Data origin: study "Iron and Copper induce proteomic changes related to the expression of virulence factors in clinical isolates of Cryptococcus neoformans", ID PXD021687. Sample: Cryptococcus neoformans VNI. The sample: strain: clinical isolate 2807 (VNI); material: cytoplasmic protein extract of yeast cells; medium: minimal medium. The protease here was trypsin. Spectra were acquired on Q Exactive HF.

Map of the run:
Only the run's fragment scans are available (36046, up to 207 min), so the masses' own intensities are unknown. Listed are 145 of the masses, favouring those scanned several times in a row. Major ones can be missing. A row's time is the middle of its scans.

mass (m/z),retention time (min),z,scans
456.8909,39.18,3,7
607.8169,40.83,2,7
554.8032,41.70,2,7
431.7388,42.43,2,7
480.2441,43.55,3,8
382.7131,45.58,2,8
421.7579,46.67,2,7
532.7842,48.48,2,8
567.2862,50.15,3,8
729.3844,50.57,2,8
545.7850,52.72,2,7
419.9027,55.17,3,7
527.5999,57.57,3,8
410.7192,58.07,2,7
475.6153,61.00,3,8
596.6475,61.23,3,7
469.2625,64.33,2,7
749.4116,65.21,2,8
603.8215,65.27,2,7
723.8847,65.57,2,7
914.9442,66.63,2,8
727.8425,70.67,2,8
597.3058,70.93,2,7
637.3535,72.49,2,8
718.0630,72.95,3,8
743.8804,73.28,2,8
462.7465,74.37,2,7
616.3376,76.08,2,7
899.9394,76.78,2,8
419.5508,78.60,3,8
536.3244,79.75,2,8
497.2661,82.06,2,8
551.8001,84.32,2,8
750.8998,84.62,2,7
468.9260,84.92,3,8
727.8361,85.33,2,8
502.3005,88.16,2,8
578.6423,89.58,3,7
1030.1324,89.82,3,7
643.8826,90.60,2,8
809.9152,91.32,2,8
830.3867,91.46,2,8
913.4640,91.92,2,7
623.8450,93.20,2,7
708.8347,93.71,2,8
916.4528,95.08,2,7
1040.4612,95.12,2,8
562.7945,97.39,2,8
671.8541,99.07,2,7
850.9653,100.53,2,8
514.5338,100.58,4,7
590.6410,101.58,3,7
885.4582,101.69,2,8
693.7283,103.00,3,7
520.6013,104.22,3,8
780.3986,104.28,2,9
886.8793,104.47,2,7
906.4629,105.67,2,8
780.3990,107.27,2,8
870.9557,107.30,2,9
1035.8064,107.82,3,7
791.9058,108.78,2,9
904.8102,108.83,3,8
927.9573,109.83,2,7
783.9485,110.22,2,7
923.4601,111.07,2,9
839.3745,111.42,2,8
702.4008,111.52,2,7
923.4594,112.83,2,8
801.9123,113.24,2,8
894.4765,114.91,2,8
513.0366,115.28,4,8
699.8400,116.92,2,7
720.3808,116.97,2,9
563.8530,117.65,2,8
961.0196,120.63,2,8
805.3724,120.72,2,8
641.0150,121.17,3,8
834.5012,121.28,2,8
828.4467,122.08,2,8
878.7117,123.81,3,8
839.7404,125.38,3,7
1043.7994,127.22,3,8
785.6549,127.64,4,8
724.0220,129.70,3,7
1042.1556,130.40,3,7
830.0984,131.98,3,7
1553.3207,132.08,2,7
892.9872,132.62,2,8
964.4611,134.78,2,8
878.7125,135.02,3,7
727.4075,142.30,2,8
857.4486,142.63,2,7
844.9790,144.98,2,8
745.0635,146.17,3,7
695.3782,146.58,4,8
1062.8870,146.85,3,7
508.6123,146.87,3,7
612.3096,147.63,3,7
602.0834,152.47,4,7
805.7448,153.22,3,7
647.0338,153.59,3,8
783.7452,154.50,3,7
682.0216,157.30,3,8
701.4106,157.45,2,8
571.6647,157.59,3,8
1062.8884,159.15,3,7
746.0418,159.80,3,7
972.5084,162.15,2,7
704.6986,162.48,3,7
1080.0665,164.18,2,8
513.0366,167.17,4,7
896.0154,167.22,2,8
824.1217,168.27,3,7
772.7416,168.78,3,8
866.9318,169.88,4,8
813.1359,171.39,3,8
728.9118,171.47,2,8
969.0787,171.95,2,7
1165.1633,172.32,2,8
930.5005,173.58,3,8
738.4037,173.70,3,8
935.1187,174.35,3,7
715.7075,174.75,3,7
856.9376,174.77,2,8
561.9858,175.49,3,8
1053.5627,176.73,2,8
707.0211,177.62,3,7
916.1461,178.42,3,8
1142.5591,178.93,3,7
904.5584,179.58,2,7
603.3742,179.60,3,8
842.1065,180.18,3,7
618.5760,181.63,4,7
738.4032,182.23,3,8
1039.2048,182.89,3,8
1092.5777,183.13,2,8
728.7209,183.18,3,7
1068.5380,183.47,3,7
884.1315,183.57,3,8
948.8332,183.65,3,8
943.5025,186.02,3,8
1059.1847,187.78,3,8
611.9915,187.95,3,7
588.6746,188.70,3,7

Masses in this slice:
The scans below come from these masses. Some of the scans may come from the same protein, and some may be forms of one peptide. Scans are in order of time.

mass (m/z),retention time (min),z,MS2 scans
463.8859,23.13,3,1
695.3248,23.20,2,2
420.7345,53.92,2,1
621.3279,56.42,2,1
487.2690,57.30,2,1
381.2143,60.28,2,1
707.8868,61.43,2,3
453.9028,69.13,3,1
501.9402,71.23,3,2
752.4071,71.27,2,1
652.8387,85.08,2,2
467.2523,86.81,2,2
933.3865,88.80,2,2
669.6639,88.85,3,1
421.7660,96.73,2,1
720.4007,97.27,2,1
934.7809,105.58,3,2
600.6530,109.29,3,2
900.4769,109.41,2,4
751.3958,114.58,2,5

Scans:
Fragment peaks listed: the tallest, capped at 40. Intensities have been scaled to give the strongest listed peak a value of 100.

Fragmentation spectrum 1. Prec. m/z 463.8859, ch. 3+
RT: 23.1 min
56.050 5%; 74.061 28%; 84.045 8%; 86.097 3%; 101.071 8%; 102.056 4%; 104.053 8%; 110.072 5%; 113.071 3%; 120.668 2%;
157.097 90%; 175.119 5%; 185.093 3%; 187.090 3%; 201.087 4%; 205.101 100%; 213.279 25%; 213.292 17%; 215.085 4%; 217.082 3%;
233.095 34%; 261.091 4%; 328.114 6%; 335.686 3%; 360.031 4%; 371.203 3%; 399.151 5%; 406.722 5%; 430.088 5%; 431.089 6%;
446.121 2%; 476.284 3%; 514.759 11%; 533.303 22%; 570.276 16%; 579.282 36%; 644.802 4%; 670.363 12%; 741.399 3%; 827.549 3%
Peak identities: 74.061: a1+ | 84.045: E-H2O immonium | 102.056: E immonium | 104.053: M immonium | 110.072: H immonium | 175.119: y1+ | 201.087: internal EA | 205.101: a2+ | 215.085: b2-H2O+ | 217.082: internal ES | 233.095: b2+ | 261.091: internal ME | 335.686: y6++ | 371.203: y7++ | 406.722: y8++ | 476.284: y4+ | 514.759: y10++ | 533.303: y5+ | 570.276: y11-H2O++ | 579.282: y11++ | 644.802: y12++ | 670.363: y6+ | 741.399: y7+
Top candidate: TMESEAAHGTVTR
How sure: very strong, 99%
Other candidates: -
Protein: Isocitrate dehydrogenase [NADP] (CNAG_03920, J9VP27)

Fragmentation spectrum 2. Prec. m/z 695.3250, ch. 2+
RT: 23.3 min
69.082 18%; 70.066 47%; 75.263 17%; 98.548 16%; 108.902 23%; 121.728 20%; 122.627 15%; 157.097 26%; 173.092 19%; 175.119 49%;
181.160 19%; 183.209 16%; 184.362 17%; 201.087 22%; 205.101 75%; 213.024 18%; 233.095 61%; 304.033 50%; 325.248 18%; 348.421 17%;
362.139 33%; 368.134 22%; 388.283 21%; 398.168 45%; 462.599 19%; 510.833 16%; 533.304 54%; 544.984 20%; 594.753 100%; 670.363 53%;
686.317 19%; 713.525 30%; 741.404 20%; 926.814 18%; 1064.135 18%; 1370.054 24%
The same neutral mass as scan 1, in a different charge state and at about the same time. Shared peaks include that scan's b2+, y1+, y5+, y6+ and y7+.
Peak identities: 175.119: y1+ | 205.101: a2+ | 233.095: b2+ | 362.139: b3+ | 533.304: y5+ | 670.363: y6+ | 686.317: precursor-H2O++ | 741.404: y7+
Top candidate: TMESEAAHGTVTR
How sure: very strong, 99%
Other candidates: -
Protein: Isocitrate dehydrogenase [NADP] (CNAG_03920, J9VP27)

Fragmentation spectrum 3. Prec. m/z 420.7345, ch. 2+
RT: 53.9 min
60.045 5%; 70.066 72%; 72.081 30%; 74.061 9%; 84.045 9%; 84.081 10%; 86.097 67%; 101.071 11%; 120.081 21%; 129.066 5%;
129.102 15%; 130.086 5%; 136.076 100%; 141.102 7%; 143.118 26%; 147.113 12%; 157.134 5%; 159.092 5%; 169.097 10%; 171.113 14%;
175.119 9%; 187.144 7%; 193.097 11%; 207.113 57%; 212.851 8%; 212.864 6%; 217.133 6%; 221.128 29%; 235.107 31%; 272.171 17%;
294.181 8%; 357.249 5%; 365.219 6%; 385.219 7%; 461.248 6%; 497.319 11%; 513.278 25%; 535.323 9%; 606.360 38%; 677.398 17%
Peak identities: 84.081: K-NH3 immonium | 86.097: L/I immonium | 101.071: internal AG-CO | 120.081: F immonium | 129.066: internal AG | 129.102: y1-H2O+ | 130.086: y1-NH3+ | 136.076: Y immonium | 143.118: internal GL-CO | 147.113: y1+ | 171.113: internal GL | 207.113: a2+ | 235.107: b2+ | 294.181: y2+ | 365.219: y3+ | 535.323: y5+ | 606.360: y6+ | 677.398: y7+
Top candidate: YAAGLAFK
How sure: very strong, 99%
Other candidates: -
Protein: Importin-95 (CNAG_00988, J9VRB1)

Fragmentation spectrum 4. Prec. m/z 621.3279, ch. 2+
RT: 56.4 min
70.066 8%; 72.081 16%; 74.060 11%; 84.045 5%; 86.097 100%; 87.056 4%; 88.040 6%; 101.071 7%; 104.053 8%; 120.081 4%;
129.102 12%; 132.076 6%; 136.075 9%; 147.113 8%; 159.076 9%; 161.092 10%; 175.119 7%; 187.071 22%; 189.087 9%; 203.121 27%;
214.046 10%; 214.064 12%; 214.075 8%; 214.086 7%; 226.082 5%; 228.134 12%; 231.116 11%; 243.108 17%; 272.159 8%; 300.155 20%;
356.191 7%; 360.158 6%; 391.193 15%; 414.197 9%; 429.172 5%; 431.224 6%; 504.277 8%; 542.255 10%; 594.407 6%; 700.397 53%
Peak identities: 70.066: P immonium | 72.081: V immonium | 84.045: E-H2O immonium | 86.097: L/I immonium | 87.056: N immonium | 88.040: a1+ | 101.071: Q immonium | 159.076: a2+ | 175.119: y1+ | 187.071: b2+ | 228.134: internal IN | 243.108: internal NQ | 272.159: a3+ | 300.155: b3+ | 356.191: internal INQ | 391.193: y3+ | 414.197: b4+ | 504.277: y4+ | 542.255: b5+ | 700.397: y6+
Top candidate: DAINQPVLSER
How sure: very strong, 99%
Other candidates: -
Protein: Importin-95 (CNAG_00988, J9VRB1)

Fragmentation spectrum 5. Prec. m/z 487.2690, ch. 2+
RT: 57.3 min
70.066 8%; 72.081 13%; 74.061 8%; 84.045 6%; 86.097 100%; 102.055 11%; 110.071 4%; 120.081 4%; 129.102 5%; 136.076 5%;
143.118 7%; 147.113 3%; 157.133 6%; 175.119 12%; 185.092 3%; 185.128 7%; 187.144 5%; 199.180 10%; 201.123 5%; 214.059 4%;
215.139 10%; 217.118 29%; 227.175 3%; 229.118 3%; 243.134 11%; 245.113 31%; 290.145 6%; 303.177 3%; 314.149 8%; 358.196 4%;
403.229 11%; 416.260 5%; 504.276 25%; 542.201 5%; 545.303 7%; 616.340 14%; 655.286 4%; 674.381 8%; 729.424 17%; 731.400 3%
Peak identities: 74.061: a1+ | 84.045: E-H2O immonium | 86.097: L/I immonium | 102.055: E immonium | 157.133: internal LA-CO | 175.119: y1+ | 185.128: internal LA | 215.139: internal EL-CO | 217.118: a2+ | 243.134: internal EL | 245.113: b2+ | 303.177: y3+ | 358.196: b3+ | 416.260: y4+ | 545.303: y5+ | 616.340: y6+ | 729.424: y7+
Top candidate: TE[+14.0157]LAELGAR
How sure: strong, 90%
Other candidates: -
Protein: Alpha 1,2-mannosyltransferase (CNAG_00873, J9VP95)

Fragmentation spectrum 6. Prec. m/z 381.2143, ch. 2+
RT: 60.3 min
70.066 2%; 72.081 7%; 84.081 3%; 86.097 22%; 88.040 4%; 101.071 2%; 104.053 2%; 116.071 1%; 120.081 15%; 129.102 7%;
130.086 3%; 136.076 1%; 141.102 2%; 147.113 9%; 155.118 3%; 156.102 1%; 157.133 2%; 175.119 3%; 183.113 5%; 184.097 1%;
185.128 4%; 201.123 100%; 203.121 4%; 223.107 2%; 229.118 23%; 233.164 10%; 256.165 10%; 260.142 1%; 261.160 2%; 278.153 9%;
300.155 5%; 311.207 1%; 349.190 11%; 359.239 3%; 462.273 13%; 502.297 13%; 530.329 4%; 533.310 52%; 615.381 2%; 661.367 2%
Peak identities: 84.081: K-NH3 immonium | 86.097: L/I immonium | 88.040: a1+ | 104.053: M immonium | 129.102: y1-H2O+ | 130.086: y1-NH3+ | 147.113: y1+ | 157.133: internal LA-CO | 185.128: internal LA | 201.123: a2+ | 229.118: b2+ | 256.165: internal ALA | 260.142: y2-H2O+ | 278.153: y2+ | 300.155: b3+ | 349.190: y3+ | 462.273: y4+ | 533.310: y5+
Top candidate: DLALAMK
How sure: strong, 85%
Other candidates: -
Protein: Isocitrate dehydrogenase [NADP] (CNAG_03920, J9VP27)

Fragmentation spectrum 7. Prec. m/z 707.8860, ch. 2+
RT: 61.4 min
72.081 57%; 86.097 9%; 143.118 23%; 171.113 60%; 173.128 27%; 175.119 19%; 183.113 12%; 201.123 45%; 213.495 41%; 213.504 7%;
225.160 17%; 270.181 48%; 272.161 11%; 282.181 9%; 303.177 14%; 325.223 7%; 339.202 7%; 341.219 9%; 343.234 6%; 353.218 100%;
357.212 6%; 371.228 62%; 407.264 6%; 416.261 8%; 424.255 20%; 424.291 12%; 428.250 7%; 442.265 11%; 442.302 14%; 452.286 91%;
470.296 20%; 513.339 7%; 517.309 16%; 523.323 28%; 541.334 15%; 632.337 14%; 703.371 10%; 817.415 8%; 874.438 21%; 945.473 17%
Peak identities: 72.081: V immonium | 86.097: L/I immonium | 143.118: a2+ | 171.113: b2+ | 173.128: internal VT-CO | 175.119: y1+ | 183.113: internal VT-H2O | 201.123: internal VT | 270.181: b3+ | 272.161: internal TVA | 303.177: y2+ | 343.234: a4+ | 353.218: b4-H2O+ | 371.228: b4+ | 416.261: y3+ | 442.302: a5+ | 452.286: b5-H2O+ | 470.296: b5+ | 513.339: a6+ | 517.309: y4+ | 523.323: b6-H2O+ | 541.334: b6+ | 632.337: y5+ | 703.371: y6+ | 817.415: y7+ | 874.438: y8+ | 945.473: y9+
Top candidate: GIVTVAGNADTLQR
How sure: very strong, 99%
Other candidates: -
Protein: Alpha 1,2-mannosyltransferase (CNAG_00873, J9VP95)

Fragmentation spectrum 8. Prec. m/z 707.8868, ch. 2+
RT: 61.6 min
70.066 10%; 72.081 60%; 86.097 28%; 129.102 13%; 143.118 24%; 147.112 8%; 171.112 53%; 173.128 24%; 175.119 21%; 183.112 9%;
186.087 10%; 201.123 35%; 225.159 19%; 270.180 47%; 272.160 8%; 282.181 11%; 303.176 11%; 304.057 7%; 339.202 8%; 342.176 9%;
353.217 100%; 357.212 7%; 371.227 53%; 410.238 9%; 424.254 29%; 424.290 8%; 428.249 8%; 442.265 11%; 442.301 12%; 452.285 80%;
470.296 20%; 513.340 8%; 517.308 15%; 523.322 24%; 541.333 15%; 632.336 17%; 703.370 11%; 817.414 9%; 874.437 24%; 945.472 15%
The same precursor as scan 7 and at about the same time. Recurring here: scan 7's y1+, y2+, y4+, y5+, y6+, y7+, y8+ and y9+.
Peak identities: 72.081: V immonium | 86.097: L/I immonium | 143.118: a2+ | 171.112: b2+ | 173.128: internal VT-CO | 175.119: y1+ | 183.112: internal VT-H2O | 186.087: internal NA | 201.123: internal VT | 270.180: b3+ | 272.160: internal TVA | 303.176: y2+ | 342.176: internal VAGN | 353.217: b4-H2O+ | 371.227: b4+ | 442.301: a5+ | 452.285: b5-H2O+ | 470.296: b5+ | 513.340: a6+ | 517.308: y4+ | 523.322: b6-H2O+ | 541.333: b6+ | 632.336: y5+ | 703.370: y6+ | 817.414: y7+ | 874.437: y8+ | 945.472: y9+
Top candidate: GIVTVAGNADTLQR
How sure: very strong, 99%
Other candidates: -
Protein: Alpha 1,2-mannosyltransferase (CNAG_00873, J9VP95)

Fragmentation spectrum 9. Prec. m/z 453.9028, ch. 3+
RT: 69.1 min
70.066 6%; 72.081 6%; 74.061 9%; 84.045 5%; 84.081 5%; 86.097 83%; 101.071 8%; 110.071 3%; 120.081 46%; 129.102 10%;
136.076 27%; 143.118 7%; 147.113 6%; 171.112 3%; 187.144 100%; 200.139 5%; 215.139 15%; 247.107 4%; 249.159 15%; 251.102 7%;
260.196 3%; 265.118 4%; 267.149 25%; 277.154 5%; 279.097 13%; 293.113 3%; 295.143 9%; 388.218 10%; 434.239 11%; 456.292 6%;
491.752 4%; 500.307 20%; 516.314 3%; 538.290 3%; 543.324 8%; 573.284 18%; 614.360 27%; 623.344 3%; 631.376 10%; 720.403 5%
Peak identities: 70.066: P immonium | 74.061: y1++ | 84.081: K-NH3 immonium | 86.097: L/I immonium | 120.081: F immonium | 129.102: y1-H2O+ | 136.076: Y immonium | 147.113: y1+ | 187.144: a2+ | 215.139: b2+ | 249.159: internal IY-CO | 251.102: internal YD-CO | 277.154: internal IY | 279.097: internal YD | 388.218: y4+ | 434.239: y8++ | 491.752: y9++ | 516.314: y5+ | 573.284: y10++ | 720.403: y7+
Top candidate: TIYDFGFKPSGK
How sure: very strong, 99%
Other candidates: -
Protein: Alpha 1,2-mannosyltransferase (CNAG_00873, J9VP95)

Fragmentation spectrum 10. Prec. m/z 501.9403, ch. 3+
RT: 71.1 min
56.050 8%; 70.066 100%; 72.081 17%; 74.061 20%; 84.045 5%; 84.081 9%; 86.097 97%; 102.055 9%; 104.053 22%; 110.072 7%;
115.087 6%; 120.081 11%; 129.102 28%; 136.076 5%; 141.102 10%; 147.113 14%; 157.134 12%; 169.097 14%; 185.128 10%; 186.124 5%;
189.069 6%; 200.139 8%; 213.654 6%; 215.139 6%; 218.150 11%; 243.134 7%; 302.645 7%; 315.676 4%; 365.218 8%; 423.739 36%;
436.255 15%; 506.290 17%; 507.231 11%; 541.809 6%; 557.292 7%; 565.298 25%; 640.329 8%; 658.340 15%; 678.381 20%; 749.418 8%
Peak identities: 70.066: P immonium | 74.061: y1++ | 84.045: E-H2O immonium | 84.081: K-NH3 immonium | 86.097: L/I immonium | 102.055: E immonium | 120.081: F immonium | 129.102: y1-H2O+ | 141.102: internal PA-CO | 147.113: y1+ | 157.134: internal AL-CO | 169.097: internal PA | 185.128: internal AL | 200.139: b2+ | 215.139: internal LE-CO | 218.150: y2+ | 243.134: internal LE | 365.218: y3+ | 423.739: y8++ | 436.255: y4+ | 557.292: b5+ | 565.298: y5+ | 640.329: b6-H2O+ | 658.340: b6+ | 678.381: y6+ | 749.418: y7+
Top candidate: AKLDETPALEAFAK
How sure: very strong, 99%
Other candidates: -
Protein: Isocitrate dehydrogenase [NADP] (CNAG_03920, J9VP27)

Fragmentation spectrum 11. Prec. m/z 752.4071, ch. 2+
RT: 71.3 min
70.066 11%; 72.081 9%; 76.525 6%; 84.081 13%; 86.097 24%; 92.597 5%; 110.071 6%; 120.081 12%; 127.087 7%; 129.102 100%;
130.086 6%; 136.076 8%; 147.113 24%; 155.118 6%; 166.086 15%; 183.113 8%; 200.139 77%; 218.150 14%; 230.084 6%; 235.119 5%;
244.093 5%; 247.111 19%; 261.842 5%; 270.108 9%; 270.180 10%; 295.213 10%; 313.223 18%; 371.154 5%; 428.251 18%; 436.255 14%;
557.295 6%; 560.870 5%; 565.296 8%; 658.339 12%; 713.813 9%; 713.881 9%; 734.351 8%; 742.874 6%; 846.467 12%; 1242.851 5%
Same neutral mass as scan 10, in a different charge state and at about the same time. Recurring here: that scan's b2+, b5+, b6+, y1+, y2+, y4+ and y5+.
Peak identities: 70.066: P immonium | 84.081: K-NH3 immonium | 86.097: L/I immonium | 120.081: F immonium | 129.102: y1-H2O+ | 130.086: y1-NH3+ | 147.113: y1+ | 183.113: b2-NH3+ | 200.139: b2+ | 218.150: y2+ | 295.213: b3-H2O+ | 313.223: b3+ | 428.251: b4+ | 436.255: y4+ | 557.295: b5+ | 565.296: y5+ | 658.339: b6+ | 846.467: y8+
Top candidate: AKLDETPALEAFAK
How sure: very strong, 99%
Other candidates: -
Protein: Isocitrate dehydrogenase [NADP] (CNAG_03920, J9VP27)

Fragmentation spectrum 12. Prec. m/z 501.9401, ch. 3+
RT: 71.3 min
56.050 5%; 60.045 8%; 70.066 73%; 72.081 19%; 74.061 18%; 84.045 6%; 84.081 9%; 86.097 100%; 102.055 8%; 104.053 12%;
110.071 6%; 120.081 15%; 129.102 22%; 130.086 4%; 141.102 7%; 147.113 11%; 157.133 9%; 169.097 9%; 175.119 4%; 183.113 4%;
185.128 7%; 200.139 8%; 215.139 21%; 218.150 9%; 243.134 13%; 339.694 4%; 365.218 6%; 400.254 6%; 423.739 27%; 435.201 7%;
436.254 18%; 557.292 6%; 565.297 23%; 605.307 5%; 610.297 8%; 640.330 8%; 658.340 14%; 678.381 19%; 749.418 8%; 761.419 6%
The same precursor as scan 10 and at about the same time. The peaks in common include scan 10's y1++, y2+, y3+, y4+, y5+, y6+, y7+ and y8++.
Peak identities: 70.066: P immonium | 74.061: y1++ | 84.045: E-H2O immonium | 84.081: K-NH3 immonium | 86.097: L/I immonium | 102.055: E immonium | 120.081: F immonium | 129.102: y1-H2O+ | 130.086: y1-NH3+ | 141.102: internal PA-CO | 147.113: y1+ | 157.133: internal AL-CO | 169.097: internal PA | 183.113: y3++ | 185.128: internal AL | 200.139: b2+ | 215.139: internal LE-CO | 218.150: y2+ | 243.134: internal LE | 339.694: y6++ | 365.218: y3+ | 423.739: y8++ | 436.254: y4+ | 557.292: b5+ | 565.297: y5+ | 640.330: b6-H2O+ | 658.340: b6+ | 678.381: y6+ | 749.418: y7+
Top candidate: AKLDETPALEAFAK
How sure: very strong, 99%
Other candidates: -
Protein: Isocitrate dehydrogenase [NADP] (CNAG_03920, J9VP27)

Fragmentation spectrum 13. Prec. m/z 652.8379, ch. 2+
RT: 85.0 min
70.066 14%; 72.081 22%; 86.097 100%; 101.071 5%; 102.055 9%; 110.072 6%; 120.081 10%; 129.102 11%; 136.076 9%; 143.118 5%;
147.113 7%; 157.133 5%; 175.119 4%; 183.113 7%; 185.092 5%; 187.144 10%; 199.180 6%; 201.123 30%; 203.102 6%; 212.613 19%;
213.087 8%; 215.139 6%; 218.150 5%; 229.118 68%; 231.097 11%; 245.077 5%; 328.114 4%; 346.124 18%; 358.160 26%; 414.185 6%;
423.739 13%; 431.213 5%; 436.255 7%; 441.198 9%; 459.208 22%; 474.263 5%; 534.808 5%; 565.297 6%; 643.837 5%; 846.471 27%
Compared with scan 12, the neutral mass is about 199.14 Da lighter. Recurring here: that scan's y1+, y2+, y4+, y5+ and y8++. Shifted by that mass: that scan's b5+ to 358.160 (b3+ here), b6+ to 459.208 (b4+ here).
Peak identities: 70.066: P immonium | 86.097: L/I immonium | 102.055: E immonium | 120.081: F immonium | 129.102: y1-H2O+ | 147.113: y1+ | 201.123: a2+ | 203.102: internal ET-CO | 213.087: internal ET-H2O | 218.150: y2+ | 229.118: b2+ | 231.097: internal ET | 245.077: internal DE | 328.114: internal DET-H2O | 346.124: internal DET | 358.160: b3+ | 423.739: y8++ | 431.213: a4+ | 436.255: y4+ | 441.198: b4-H2O+ | 459.208: b4+ | 474.263: y9++ | 565.297: y5+ | 643.837: precursor-H2O++ | 846.471: y8+
Top candidate: LDETPALEAFAK
How sure: very strong, 99%
Other candidates: -
Protein: Isocitrate dehydrogenase [NADP] (CNAG_03920, J9VP27)

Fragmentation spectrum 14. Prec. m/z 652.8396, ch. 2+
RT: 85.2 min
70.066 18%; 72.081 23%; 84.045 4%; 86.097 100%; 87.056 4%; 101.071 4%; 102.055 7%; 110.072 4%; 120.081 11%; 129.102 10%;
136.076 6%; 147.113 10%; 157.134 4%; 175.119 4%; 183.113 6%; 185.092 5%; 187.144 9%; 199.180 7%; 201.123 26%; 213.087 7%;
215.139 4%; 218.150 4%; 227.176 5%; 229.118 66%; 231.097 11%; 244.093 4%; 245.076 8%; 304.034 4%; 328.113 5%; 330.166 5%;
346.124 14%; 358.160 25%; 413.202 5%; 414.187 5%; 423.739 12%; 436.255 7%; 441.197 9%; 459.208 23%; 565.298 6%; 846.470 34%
The same precursor as scan 13 and at about the same time. Recurring here: that scan's b3+, b4+, y1+, y2+, y4+, y5+, y8+ and y8++.
Peak identities: 70.066: P immonium | 84.045: E-H2O immonium | 86.097: L/I immonium | 102.055: E immonium | 120.081: F immonium | 129.102: y1-H2O+ | 147.113: y1+ | 201.123: a2+ | 213.087: internal ET-H2O | 218.150: y2+ | 229.118: b2+ | 231.097: internal ET | 245.076: internal DE | 328.113: internal DET-H2O | 330.166: a3+ | 346.124: internal DET | 358.160: b3+ | 423.739: y8++ | 436.255: y4+ | 441.197: b4-H2O+ | 459.208: b4+ | 565.298: y5+ | 846.470: y8+
Top candidate: LDETPALEAFAK
How sure: very strong, 99%
Other candidates: -
Protein: Isocitrate dehydrogenase [NADP] (CNAG_03920, J9VP27)

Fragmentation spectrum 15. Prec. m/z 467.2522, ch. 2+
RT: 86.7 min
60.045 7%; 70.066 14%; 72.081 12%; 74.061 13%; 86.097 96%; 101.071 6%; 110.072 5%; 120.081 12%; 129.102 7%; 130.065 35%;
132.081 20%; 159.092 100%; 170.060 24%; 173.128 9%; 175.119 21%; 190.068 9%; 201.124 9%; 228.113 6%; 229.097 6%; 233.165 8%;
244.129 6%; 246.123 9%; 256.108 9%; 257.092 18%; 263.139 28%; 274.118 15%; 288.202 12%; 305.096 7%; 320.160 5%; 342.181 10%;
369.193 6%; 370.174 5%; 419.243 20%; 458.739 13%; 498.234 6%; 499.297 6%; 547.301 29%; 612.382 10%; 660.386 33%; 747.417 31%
Peak identities: 60.045: S immonium | 86.097: L/I immonium | 101.071: Q immonium | 159.092: W immonium | 173.128: internal SL-CO | 175.119: y1+ | 201.124: internal SL | 246.123: a2+ | 256.108: b2-H2O+ | 274.118: b2+ | 288.202: y2+ | 369.193: b3-H2O+ | 419.243: y3+ | 458.739: precursor-NH3++ | 498.234: b4-NH3+ | 547.301: y4+ | 660.386: y5+ | 747.417: y6+
Top candidate: WSLQMLR
How sure: very strong, 99%
Other candidates: -
Protein: Alpha 1,2-mannosyltransferase (CNAG_00873, J9VP95)

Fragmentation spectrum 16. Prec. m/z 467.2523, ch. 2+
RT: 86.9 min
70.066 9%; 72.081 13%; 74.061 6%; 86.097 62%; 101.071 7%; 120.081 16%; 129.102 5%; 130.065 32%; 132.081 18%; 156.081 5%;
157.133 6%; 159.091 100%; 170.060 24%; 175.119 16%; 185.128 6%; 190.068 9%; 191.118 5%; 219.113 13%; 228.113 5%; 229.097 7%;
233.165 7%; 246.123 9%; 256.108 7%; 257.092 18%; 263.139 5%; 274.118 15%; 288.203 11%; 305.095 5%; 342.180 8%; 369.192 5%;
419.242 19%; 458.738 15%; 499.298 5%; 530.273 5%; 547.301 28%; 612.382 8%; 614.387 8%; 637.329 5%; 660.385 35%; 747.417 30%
The same precursor as scan 15 and at about the same time. Shared peaks include that scan's b2+, y1+, y2+, y3+, y4+, y5+ and y6+.
Peak identities: 86.097: L/I immonium | 101.071: Q immonium | 159.091: W immonium | 175.119: y1+ | 246.123: a2+ | 256.108: b2-H2O+ | 274.118: b2+ | 288.203: y2+ | 369.192: b3-H2O+ | 419.242: y3+ | 458.738: precursor-NH3++ | 530.273: y4-NH3+ | 547.301: y4+ | 660.385: y5+ | 747.417: y6+
Top candidate: WSLQMLR
How sure: very strong, 99%
Other candidates: -
Protein: Alpha 1,2-mannosyltransferase (CNAG_00873, J9VP95)

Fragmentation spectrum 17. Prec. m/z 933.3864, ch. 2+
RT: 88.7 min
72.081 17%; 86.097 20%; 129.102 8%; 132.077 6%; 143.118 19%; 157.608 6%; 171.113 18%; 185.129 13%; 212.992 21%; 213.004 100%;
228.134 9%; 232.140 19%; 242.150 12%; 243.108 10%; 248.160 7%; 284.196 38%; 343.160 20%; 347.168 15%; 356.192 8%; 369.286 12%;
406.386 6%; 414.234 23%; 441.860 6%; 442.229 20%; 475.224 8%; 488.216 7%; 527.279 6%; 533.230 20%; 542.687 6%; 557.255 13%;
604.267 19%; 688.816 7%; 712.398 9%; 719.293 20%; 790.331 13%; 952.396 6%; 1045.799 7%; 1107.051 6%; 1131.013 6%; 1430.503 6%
Peak identities: 72.081: V immonium | 86.097: L/I immonium | 143.118: a2+ | 171.113: b2+ | 185.129: internal LA | 228.134: b3+ | 232.140: y2+ | 343.160: b4+ | 347.168: y3+ | 414.234: a5+ | 442.229: b5+ | 533.230: y5+ | 557.255: b6+ | 604.267: y6+ | 719.293: y7+ | 790.331: y8+
Top candidate: GLGDVDC[+57.0215]DMLADAGEDGR
How sure: very strong, 99%
Other candidates: -
Protein: Alpha 1,2-mannosyltransferase (CNAG_00873, J9VP95)

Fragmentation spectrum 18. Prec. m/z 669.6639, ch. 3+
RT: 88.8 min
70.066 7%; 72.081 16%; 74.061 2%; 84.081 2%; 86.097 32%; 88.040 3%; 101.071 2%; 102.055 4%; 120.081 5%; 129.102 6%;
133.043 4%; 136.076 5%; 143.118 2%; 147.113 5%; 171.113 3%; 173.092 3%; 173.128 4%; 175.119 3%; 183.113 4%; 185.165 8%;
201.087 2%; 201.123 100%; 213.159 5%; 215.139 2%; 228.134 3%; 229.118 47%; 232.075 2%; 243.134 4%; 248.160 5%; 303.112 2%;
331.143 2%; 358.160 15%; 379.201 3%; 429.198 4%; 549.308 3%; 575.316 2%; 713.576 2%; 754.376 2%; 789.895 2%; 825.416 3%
Peak identities: 72.081: V immonium | 74.061: y1++ | 84.081: K-NH3 immonium | 86.097: L/I immonium | 88.040: a1+ | 102.055: E immonium | 129.102: y1-H2O+ | 133.043: C(cam) immonium | 143.118: internal GI-CO | 147.113: y1+ | 171.113: internal GI | 173.092: internal EA-CO | 185.165: internal VI-CO | 201.087: internal EA | 201.123: a2+ | 213.159: internal VI | 215.139: internal LE-CO | 229.118: b2+ | 232.075: internal AC[+57.0215] | 243.134: internal LE | 248.160: y2+ | 303.112: internal AAC[+57.0215] | 331.143: internal AC[+57.0215]V | 358.160: b3+ | 379.201: y3+ | 429.198: b4+ | 549.308: y5+ | 754.376: y13++ | 789.895: y14++ | 825.416: y15++
Top candidate: DLEAAC[+57.0215]VEVIDKDGIMTK
How sure: strong, 90%
Other candidates: -
Protein: Isocitrate dehydrogenase [NADP] (CNAG_03920, J9VP27)

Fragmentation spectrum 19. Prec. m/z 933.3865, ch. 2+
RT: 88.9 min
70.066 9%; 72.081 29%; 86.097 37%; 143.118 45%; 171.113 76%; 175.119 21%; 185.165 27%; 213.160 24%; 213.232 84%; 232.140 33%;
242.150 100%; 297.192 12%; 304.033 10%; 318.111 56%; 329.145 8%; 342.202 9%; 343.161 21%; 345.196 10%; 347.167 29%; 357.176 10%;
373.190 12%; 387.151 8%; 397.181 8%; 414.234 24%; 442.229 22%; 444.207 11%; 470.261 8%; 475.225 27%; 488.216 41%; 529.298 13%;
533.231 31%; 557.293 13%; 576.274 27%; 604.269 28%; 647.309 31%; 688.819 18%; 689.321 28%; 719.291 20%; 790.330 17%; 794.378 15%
The same precursor as scan 17 and at about the same time. Recurring here: that scan's b4+, b5+, y2+, y3+, y5+, y6+, y7+ and y8+.
Peak identities: 72.081: V immonium | 86.097: L/I immonium | 143.118: a2+ | 171.113: b2+ | 175.119: y1+ | 232.140: y2+ | 343.161: b4+ | 347.167: y3+ | 387.151: internal GDVD | 414.234: a5+ | 442.229: b5+ | 533.231: y5+ | 604.269: y6+ | 719.291: y7+ | 790.330: y8+
Top candidate: GLGDVDC[+57.0215]DMLADAGEDGR
How sure: very strong, 99%
Other candidates: -
Protein: Alpha 1,2-mannosyltransferase (CNAG_00873, J9VP95)
Likely co-fragmented peptide: AVAMDPGNQWFATGAGDR, charge 2, m/z 932.43; its peaks: 242.150: b3+ | 373.190: b4+ | 475.225: y5+ | 488.216: b5+ | 576.274: y6+ | 647.309: y7+ | 794.378: y8+

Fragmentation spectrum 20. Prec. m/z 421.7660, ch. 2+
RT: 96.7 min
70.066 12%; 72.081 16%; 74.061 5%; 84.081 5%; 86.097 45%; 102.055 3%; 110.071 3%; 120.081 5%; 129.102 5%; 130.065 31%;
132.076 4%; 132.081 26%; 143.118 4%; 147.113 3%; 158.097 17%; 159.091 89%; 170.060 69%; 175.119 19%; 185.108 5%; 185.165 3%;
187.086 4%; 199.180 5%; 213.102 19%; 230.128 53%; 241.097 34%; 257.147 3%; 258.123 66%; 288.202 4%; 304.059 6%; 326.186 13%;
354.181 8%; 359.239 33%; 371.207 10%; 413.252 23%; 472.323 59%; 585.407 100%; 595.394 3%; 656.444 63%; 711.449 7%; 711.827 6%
Peak identities: 86.097: L/I immonium | 159.091: W immonium | 175.119: y1+ | 230.128: a2+ | 258.123: b2+ | 288.202: y2+ | 359.239: y3+ | 371.207: b3+ | 413.252: precursor-NH3++ | 472.323: y4+ | 585.407: y5+ | 656.444: y6+
Top candidate: WALLALR
How sure: very strong, 99%
Other candidates: -
Protein: Alpha 1,2-mannosyltransferase (CNAG_00873, J9VP95)

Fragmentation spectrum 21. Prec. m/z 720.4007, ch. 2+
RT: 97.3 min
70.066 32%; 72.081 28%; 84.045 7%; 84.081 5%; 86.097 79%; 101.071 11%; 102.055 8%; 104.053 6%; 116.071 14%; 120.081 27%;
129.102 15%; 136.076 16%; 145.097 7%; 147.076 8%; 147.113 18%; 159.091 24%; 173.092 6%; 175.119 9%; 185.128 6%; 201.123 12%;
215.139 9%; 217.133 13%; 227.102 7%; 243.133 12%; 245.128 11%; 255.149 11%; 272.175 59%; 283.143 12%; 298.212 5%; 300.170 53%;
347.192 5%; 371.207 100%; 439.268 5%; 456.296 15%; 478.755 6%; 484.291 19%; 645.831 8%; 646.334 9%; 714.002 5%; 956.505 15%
Peak identities: 70.066: P immonium | 84.045: E-H2O immonium | 84.081: K-NH3 immonium | 86.097: L/I immonium | 102.055: E immonium | 129.102: y1-H2O+ | 145.097: internal AT-CO | 147.113: y1+ | 159.091: W immonium | 173.092: internal AT | 185.128: internal LA | 227.102: internal PE | 272.175: a2+ | 298.212: internal LAL | 300.170: b2+ | 371.207: b3+ | 456.296: a4+ | 478.755: y9++ | 484.291: b4+ | 956.505: y9+
Top candidate: WLALPESATNPLK
How sure: strong, 90%
Other candidates: -
Protein: Importin-95 (CNAG_00988, J9VRB1)

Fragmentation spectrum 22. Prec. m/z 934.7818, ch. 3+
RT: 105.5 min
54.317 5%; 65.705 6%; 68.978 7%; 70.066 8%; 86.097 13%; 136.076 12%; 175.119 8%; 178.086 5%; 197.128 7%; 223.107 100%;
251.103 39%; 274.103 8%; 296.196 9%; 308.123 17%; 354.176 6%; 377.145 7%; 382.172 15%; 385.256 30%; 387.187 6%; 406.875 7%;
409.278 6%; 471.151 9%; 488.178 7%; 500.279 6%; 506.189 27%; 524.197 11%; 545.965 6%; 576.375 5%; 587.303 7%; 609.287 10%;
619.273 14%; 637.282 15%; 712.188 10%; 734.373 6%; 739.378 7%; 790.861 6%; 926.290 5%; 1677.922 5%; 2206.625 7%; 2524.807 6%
Peak identities: 70.066: P immonium | 86.097: L/I immonium | 136.076: Y immonium | 175.119: y1+ | 197.128: internal PV | 223.107: a2+ | 251.103: b2+ | 274.103: internal GSE | 308.123: b3+ | 377.145: b4-H2O+ | 385.256: y3+ | 387.187: internal GSEL | 500.279: y4+ | 506.189: b5-H2O+ | 524.197: b5+ | 609.287: a6+ | 619.273: b6-H2O+ | 637.282: b6+ | 739.378: internal PVEIYH
Top candidate: SYGSELPVEIYHFPSESPPADDPIR
How sure: strong, 90%
Other candidates: -
Protein: Alpha 1,2-mannosyltransferase (CNAG_00873, J9VP95)

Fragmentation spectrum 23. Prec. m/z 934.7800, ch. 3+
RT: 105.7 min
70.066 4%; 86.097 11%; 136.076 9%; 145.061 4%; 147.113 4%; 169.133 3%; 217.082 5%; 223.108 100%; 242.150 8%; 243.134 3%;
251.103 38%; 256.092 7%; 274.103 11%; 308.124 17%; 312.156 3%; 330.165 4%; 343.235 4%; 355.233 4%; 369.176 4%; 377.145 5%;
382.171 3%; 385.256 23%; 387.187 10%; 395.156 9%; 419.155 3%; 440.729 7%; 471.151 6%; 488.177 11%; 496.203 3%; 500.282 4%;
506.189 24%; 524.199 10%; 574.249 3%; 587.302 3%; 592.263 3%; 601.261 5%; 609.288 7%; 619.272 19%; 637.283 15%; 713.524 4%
Same precursor as scan 22 and at about the same time. Recurring here: scan 22's b2+, b3+, b5+, b6+, y3+ and y4+.
Peak identities: 70.066: P immonium | 86.097: L/I immonium | 136.076: Y immonium | 145.061: internal GS | 217.082: internal SE | 223.108: a2+ | 243.134: internal EL | 251.103: b2+ | 256.092: internal GSE-H2O | 274.103: internal GSE | 308.124: b3+ | 312.156: internal SEL-H2O | 330.165: internal SEL | 377.145: b4-H2O+ | 385.256: y3+ | 387.187: internal GSEL | 395.156: b4+ | 440.729: y8++ | 496.203: a5+ | 500.282: y4+ | 506.189: b5-H2O+ | 524.199: b5+ | 609.288: a6+ | 619.272: b6-H2O+ | 637.283: b6+
Top candidate: SYGSELPVEIYHFPSESPPADDPIR
How sure: strong, 90%
Other candidates: -
Protein: Alpha 1,2-mannosyltransferase (CNAG_00873, J9VP95)

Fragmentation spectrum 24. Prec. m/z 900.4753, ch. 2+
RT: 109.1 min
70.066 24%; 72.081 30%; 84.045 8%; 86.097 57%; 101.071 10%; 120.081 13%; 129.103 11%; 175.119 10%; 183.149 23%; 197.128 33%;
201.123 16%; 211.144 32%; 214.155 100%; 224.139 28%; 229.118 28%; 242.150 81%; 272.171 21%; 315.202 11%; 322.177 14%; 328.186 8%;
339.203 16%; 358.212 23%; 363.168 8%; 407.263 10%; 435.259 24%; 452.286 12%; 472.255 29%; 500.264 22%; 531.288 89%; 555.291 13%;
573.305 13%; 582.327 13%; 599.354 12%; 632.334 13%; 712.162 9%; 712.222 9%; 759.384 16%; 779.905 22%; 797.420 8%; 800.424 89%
Peak identities: 70.066: P immonium | 84.045: Q-NH3 immonium | 86.097: L/I immonium | 101.071: a1+ | 120.081: F immonium | 175.119: y1+ | 183.149: internal LP-CO | 211.144: internal LP | 214.155: a2+ | 224.139: b2-H2O+ | 242.150: b2+ | 322.177: b3-NH3+ | 339.203: b3+ | 358.212: internal PLF | 363.168: internal FNT | 435.259: b4-NH3+ | 452.286: b4+ | 472.255: internal PLFN | 531.288: y5+ | 573.305: internal PLFNT | 582.327: b5-NH3+ | 599.354: b5+ | 632.334: y6+ | 759.384: internal PLFNTW | 779.905: y14++ | 797.420: b7-NH3+ | 800.424: y8+
Top candidate: QLPLFNTWPATPSTAR
How sure: very strong, 99%
Other candidates: -
Protein: Alpha 1,2-mannosyltransferase (CNAG_00873, J9VP95)

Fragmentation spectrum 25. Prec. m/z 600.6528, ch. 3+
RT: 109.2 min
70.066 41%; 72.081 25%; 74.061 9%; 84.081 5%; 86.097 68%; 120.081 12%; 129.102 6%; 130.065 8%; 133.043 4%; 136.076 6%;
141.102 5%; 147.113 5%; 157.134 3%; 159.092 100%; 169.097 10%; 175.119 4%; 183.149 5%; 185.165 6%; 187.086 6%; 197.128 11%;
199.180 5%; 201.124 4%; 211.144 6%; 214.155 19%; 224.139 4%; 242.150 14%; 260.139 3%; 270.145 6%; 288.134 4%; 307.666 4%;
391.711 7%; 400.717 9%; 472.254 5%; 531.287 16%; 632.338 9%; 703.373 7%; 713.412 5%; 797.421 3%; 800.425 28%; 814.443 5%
The same neutral mass as scan 24, in a different charge state and at about the same time. The peaks in common include that scan's b2+, y1+, y5+, y6+ and y8+.
Peak identities: 70.066: P immonium | 74.061: T immonium | 86.097: L/I immonium | 120.081: F immonium | 141.102: internal PA-CO | 159.092: W immonium | 169.097: internal PA | 175.119: y1+ | 183.149: internal LP-CO | 211.144: internal LP | 214.155: a2+ | 224.139: b2-H2O+ | 242.150: b2+ | 260.139: internal TW-CO | 270.145: internal PAT | 288.134: internal TW | 307.666: y6-H2O++ | 391.711: y8-H2O++ | 400.717: y8++ | 472.254: internal PLFN | 531.287: y5+ | 632.338: y6+ | 703.373: y7+ | 797.421: b7-NH3+ | 800.425: y8+ | 814.443: b7+
Top candidate: QLPLFNTWPATPSTAR
How sure: very strong, 99%
Other candidates: -
Protein: Alpha 1,2-mannosyltransferase (CNAG_00873, J9VP95)

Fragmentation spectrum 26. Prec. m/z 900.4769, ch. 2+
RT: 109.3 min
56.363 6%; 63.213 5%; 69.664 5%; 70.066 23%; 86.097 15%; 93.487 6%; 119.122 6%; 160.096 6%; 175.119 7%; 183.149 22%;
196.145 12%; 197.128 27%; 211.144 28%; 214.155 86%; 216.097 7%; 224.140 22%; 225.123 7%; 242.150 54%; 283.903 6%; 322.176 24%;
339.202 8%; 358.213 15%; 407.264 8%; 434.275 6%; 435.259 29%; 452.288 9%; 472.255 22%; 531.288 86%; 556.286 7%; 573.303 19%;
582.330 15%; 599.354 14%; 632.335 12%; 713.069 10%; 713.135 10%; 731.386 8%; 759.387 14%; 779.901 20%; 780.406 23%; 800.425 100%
Same neutral mass as scan 25, in a different charge state and at about the same time. Shared peaks include that scan's b2+, y1+, y5+, y6+ and y8+.
Peak identities: 70.066: P immonium | 86.097: L/I immonium | 175.119: y1+ | 183.149: internal LP-CO | 211.144: internal LP | 214.155: a2+ | 216.097: internal NT | 224.140: b2-H2O+ | 225.123: b2-NH3+ | 242.150: b2+ | 322.176: b3-NH3+ | 339.202: b3+ | 358.213: internal PLF | 434.275: b4-H2O+ | 435.259: b4-NH3+ | 452.288: b4+ | 472.255: internal PLFN | 531.288: y5+ | 573.303: internal PLFNT | 582.330: b5-NH3+ | 599.354: b5+ | 632.335: y6+ | 759.387: internal PLFNTW | 779.901: y14++ | 780.406: y14++ 13C | 800.425: y8+
Top candidate: QLPLFNTWPATPSTAR
How sure: very strong, 99%
Other candidates: -
Protein: Alpha 1,2-mannosyltransferase (CNAG_00873, J9VP95)

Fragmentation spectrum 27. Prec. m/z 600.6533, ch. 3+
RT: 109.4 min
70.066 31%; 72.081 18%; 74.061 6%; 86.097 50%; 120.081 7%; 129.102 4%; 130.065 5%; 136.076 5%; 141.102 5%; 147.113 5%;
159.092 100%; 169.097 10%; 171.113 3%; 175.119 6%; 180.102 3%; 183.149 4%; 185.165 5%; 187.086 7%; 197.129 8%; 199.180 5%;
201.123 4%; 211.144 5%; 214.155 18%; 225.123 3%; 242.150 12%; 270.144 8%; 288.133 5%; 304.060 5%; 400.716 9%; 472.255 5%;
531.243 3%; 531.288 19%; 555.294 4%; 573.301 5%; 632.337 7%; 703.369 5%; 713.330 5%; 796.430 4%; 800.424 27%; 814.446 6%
Same neutral mass as scan 26, at another charge and at about the same time. The peaks in common include scan 26's b2+, y1+, y5+, y6+ and y8+.
Peak identities: 70.066: P immonium | 74.061: T immonium | 86.097: L/I immonium | 120.081: F immonium | 141.102: internal PA-CO | 159.092: W immonium | 169.097: internal PA | 175.119: y1+ | 183.149: internal LP-CO | 211.144: internal LP | 214.155: a2+ | 225.123: b2-NH3+ | 242.150: b2+ | 270.144: internal PAT | 288.133: internal TW | 400.716: y8++ | 472.255: internal PLFN | 531.288: y5+ | 573.301: internal PLFNT | 632.337: y6+ | 703.369: y7+ | 796.430: b7-H2O+ | 800.424: y8+ | 814.446: b7+
Top candidate: QLPLFNTWPATPSTAR
How sure: strong, 90%
Other candidates: -
Protein: Alpha 1,2-mannosyltransferase (CNAG_00873, J9VP95)

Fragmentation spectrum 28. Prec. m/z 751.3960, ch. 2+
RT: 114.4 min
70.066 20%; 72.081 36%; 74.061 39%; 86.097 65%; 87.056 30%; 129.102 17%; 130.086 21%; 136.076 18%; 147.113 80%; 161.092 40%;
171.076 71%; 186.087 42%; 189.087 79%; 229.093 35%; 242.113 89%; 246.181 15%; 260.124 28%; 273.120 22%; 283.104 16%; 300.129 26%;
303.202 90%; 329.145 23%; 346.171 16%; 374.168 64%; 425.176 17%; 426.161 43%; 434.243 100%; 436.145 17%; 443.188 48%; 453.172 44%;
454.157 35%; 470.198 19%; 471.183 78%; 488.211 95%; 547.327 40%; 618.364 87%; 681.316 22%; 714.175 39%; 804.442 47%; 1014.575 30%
Peak identities: 70.066: P immonium | 72.081: V immonium | 74.061: a1+ | 86.097: L/I immonium | 87.056: N immonium | 129.102: y1-H2O+ | 130.086: y1-NH3+ | 147.113: y1+ | 161.092: a2+ | 171.076: b2-H2O+ | 186.087: internal AN | 189.087: b2+ | 229.093: internal NN | 242.113: b3-H2O+ | 246.181: y2+ | 260.124: b3+ | 273.120: internal SAN | 300.129: internal ANN | 303.202: y3+ | 346.171: a4+ | 374.168: b4+ | 434.243: y4+ | 470.198: b5-H2O+ | 471.183: b5-NH3+ | 488.211: b5+ | 547.327: y5+ | 618.364: y6+ | 681.316: b7-NH3+ | 804.442: y7+ | 1014.575: y9+
Top candidate: TSANNPIWAIMGVK
How sure: very strong, 99%
Other candidates: -
Protein: Alpha 1,2-mannosyltransferase (CNAG_00873, J9VP95)

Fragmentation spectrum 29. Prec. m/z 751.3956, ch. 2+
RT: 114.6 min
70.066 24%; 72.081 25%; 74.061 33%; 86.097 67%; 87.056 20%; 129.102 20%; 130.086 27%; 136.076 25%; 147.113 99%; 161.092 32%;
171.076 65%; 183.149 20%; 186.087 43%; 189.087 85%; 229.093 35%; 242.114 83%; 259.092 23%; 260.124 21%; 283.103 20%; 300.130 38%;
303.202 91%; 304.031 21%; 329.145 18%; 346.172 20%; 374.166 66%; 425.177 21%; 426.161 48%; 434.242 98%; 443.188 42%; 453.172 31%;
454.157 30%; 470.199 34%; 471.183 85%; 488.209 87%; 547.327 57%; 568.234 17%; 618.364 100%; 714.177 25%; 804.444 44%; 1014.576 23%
The same precursor as scan 28 and at about the same time. Shared peaks include that scan's b5+, y1+, y3+, y4+, y5+, y6+, y7+ and y9+.
Peak identities: 70.066: P immonium | 72.081: V immonium | 74.061: a1+ | 86.097: L/I immonium | 87.056: N immonium | 129.102: y1-H2O+ | 130.086: y1-NH3+ | 147.113: y1+ | 161.092: a2+ | 171.076: b2-H2O+ | 186.087: internal AN | 189.087: b2+ | 229.093: internal NN | 242.114: b3-H2O+ | 260.124: b3+ | 300.130: internal ANN | 303.202: y3+ | 346.172: a4+ | 374.166: b4+ | 434.242: y4+ | 470.199: b5-H2O+ | 471.183: b5-NH3+ | 488.209: b5+ | 547.327: y5+ | 568.234: b6-NH3+ | 618.364: y6+ | 804.444: y7+ | 1014.576: y9+
Top candidate: TSANNPIWAIMGVK
How sure: very strong, 99%
Other candidates: -
Protein: Alpha 1,2-mannosyltransferase (CNAG_00873, J9VP95)

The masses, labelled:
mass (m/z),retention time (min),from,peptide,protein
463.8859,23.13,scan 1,TMESEAAHGTVTR,Isocitrate dehydrogenase [NADP] (J9VP27)
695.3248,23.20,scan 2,TMESEAAHGTVTR,Isocitrate dehydrogenase [NADP] (J9VP27)
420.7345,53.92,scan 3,YAAGLAFK,Importin-95 (J9VRB1)
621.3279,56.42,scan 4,DAINQPVLSER,Importin-95 (J9VRB1)
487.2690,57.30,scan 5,TE[+14.0157]LAELGAR,"Alpha 1,2-mannosyltransferase (J9VP95)"
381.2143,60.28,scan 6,DLALAMK,Isocitrate dehydrogenase [NADP] (J9VP27)
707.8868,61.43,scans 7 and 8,GIVTVAGNADTLQR,"Alpha 1,2-mannosyltransferase (J9VP95)"
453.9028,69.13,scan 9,TIYDFGFKPSGK,"Alpha 1,2-mannosyltransferase (J9VP95)"
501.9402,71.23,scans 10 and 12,AKLDETPALEAFAK,Isocitrate dehydrogenase [NADP] (J9VP27)
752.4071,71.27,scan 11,AKLDETPALEAFAK,Isocitrate dehydrogenase [NADP] (J9VP27)
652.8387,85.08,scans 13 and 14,LDETPALEAFAK,Isocitrate dehydrogenase [NADP] (J9VP27)
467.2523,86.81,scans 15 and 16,WSLQMLR,"Alpha 1,2-mannosyltransferase (J9VP95)"
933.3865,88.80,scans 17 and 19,GLGDVDC[+57.0215]DMLADAGEDGR,"Alpha 1,2-mannosyltransferase (J9VP95)"
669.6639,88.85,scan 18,DLEAAC[+57.0215]VEVIDKDGIMTK,Isocitrate dehydrogenase [NADP] (J9VP27)
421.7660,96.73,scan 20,WALLALR,"Alpha 1,2-mannosyltransferase (J9VP95)"
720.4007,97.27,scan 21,WLALPESATNPLK,Importin-95 (J9VRB1)
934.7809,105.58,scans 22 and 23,SYGSELPVEIYHFPSESPPADDPIR,"Alpha 1,2-mannosyltransferase (J9VP95)"
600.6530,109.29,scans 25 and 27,QLPLFNTWPATPSTAR,"Alpha 1,2-mannosyltransferase (J9VP95)"
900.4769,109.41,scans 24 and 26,QLPLFNTWPATPSTAR,"Alpha 1,2-mannosyltransferase (J9VP95)"
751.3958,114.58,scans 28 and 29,TSANNPIWAIMGVK,"Alpha 1,2-mannosyltransferase (J9VP95)"

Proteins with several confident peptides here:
- Scans 1, 2, 6, 10, 11, 12, 13, 14 and 18: 5 peptides of Isocitrate dehydrogenase [NADP] (CNAG_03920, J9VP27). These scans cover residues 341-353 and 383-421 of its 453 residues.
- Scans 3, 4 and 21: 3 peptides of Importin-95 (CNAG_00988, J9VRB1). These scans cover residues 55-62 and 69-92 of its 865 residues.
- Scans 5, 7, 8, 9, 15, 16, 17, 19, 20, 22, 23, 24, 25, 26, 27, 28 and 29: 9 peptides of Alpha 1,2-mannosyltransferase (CNAG_00873, J9VP95). These scans cover residues 254-267, 270-310, 378-391, 440-446, 510-525, 540-557 and 673-684 of its 686 residues.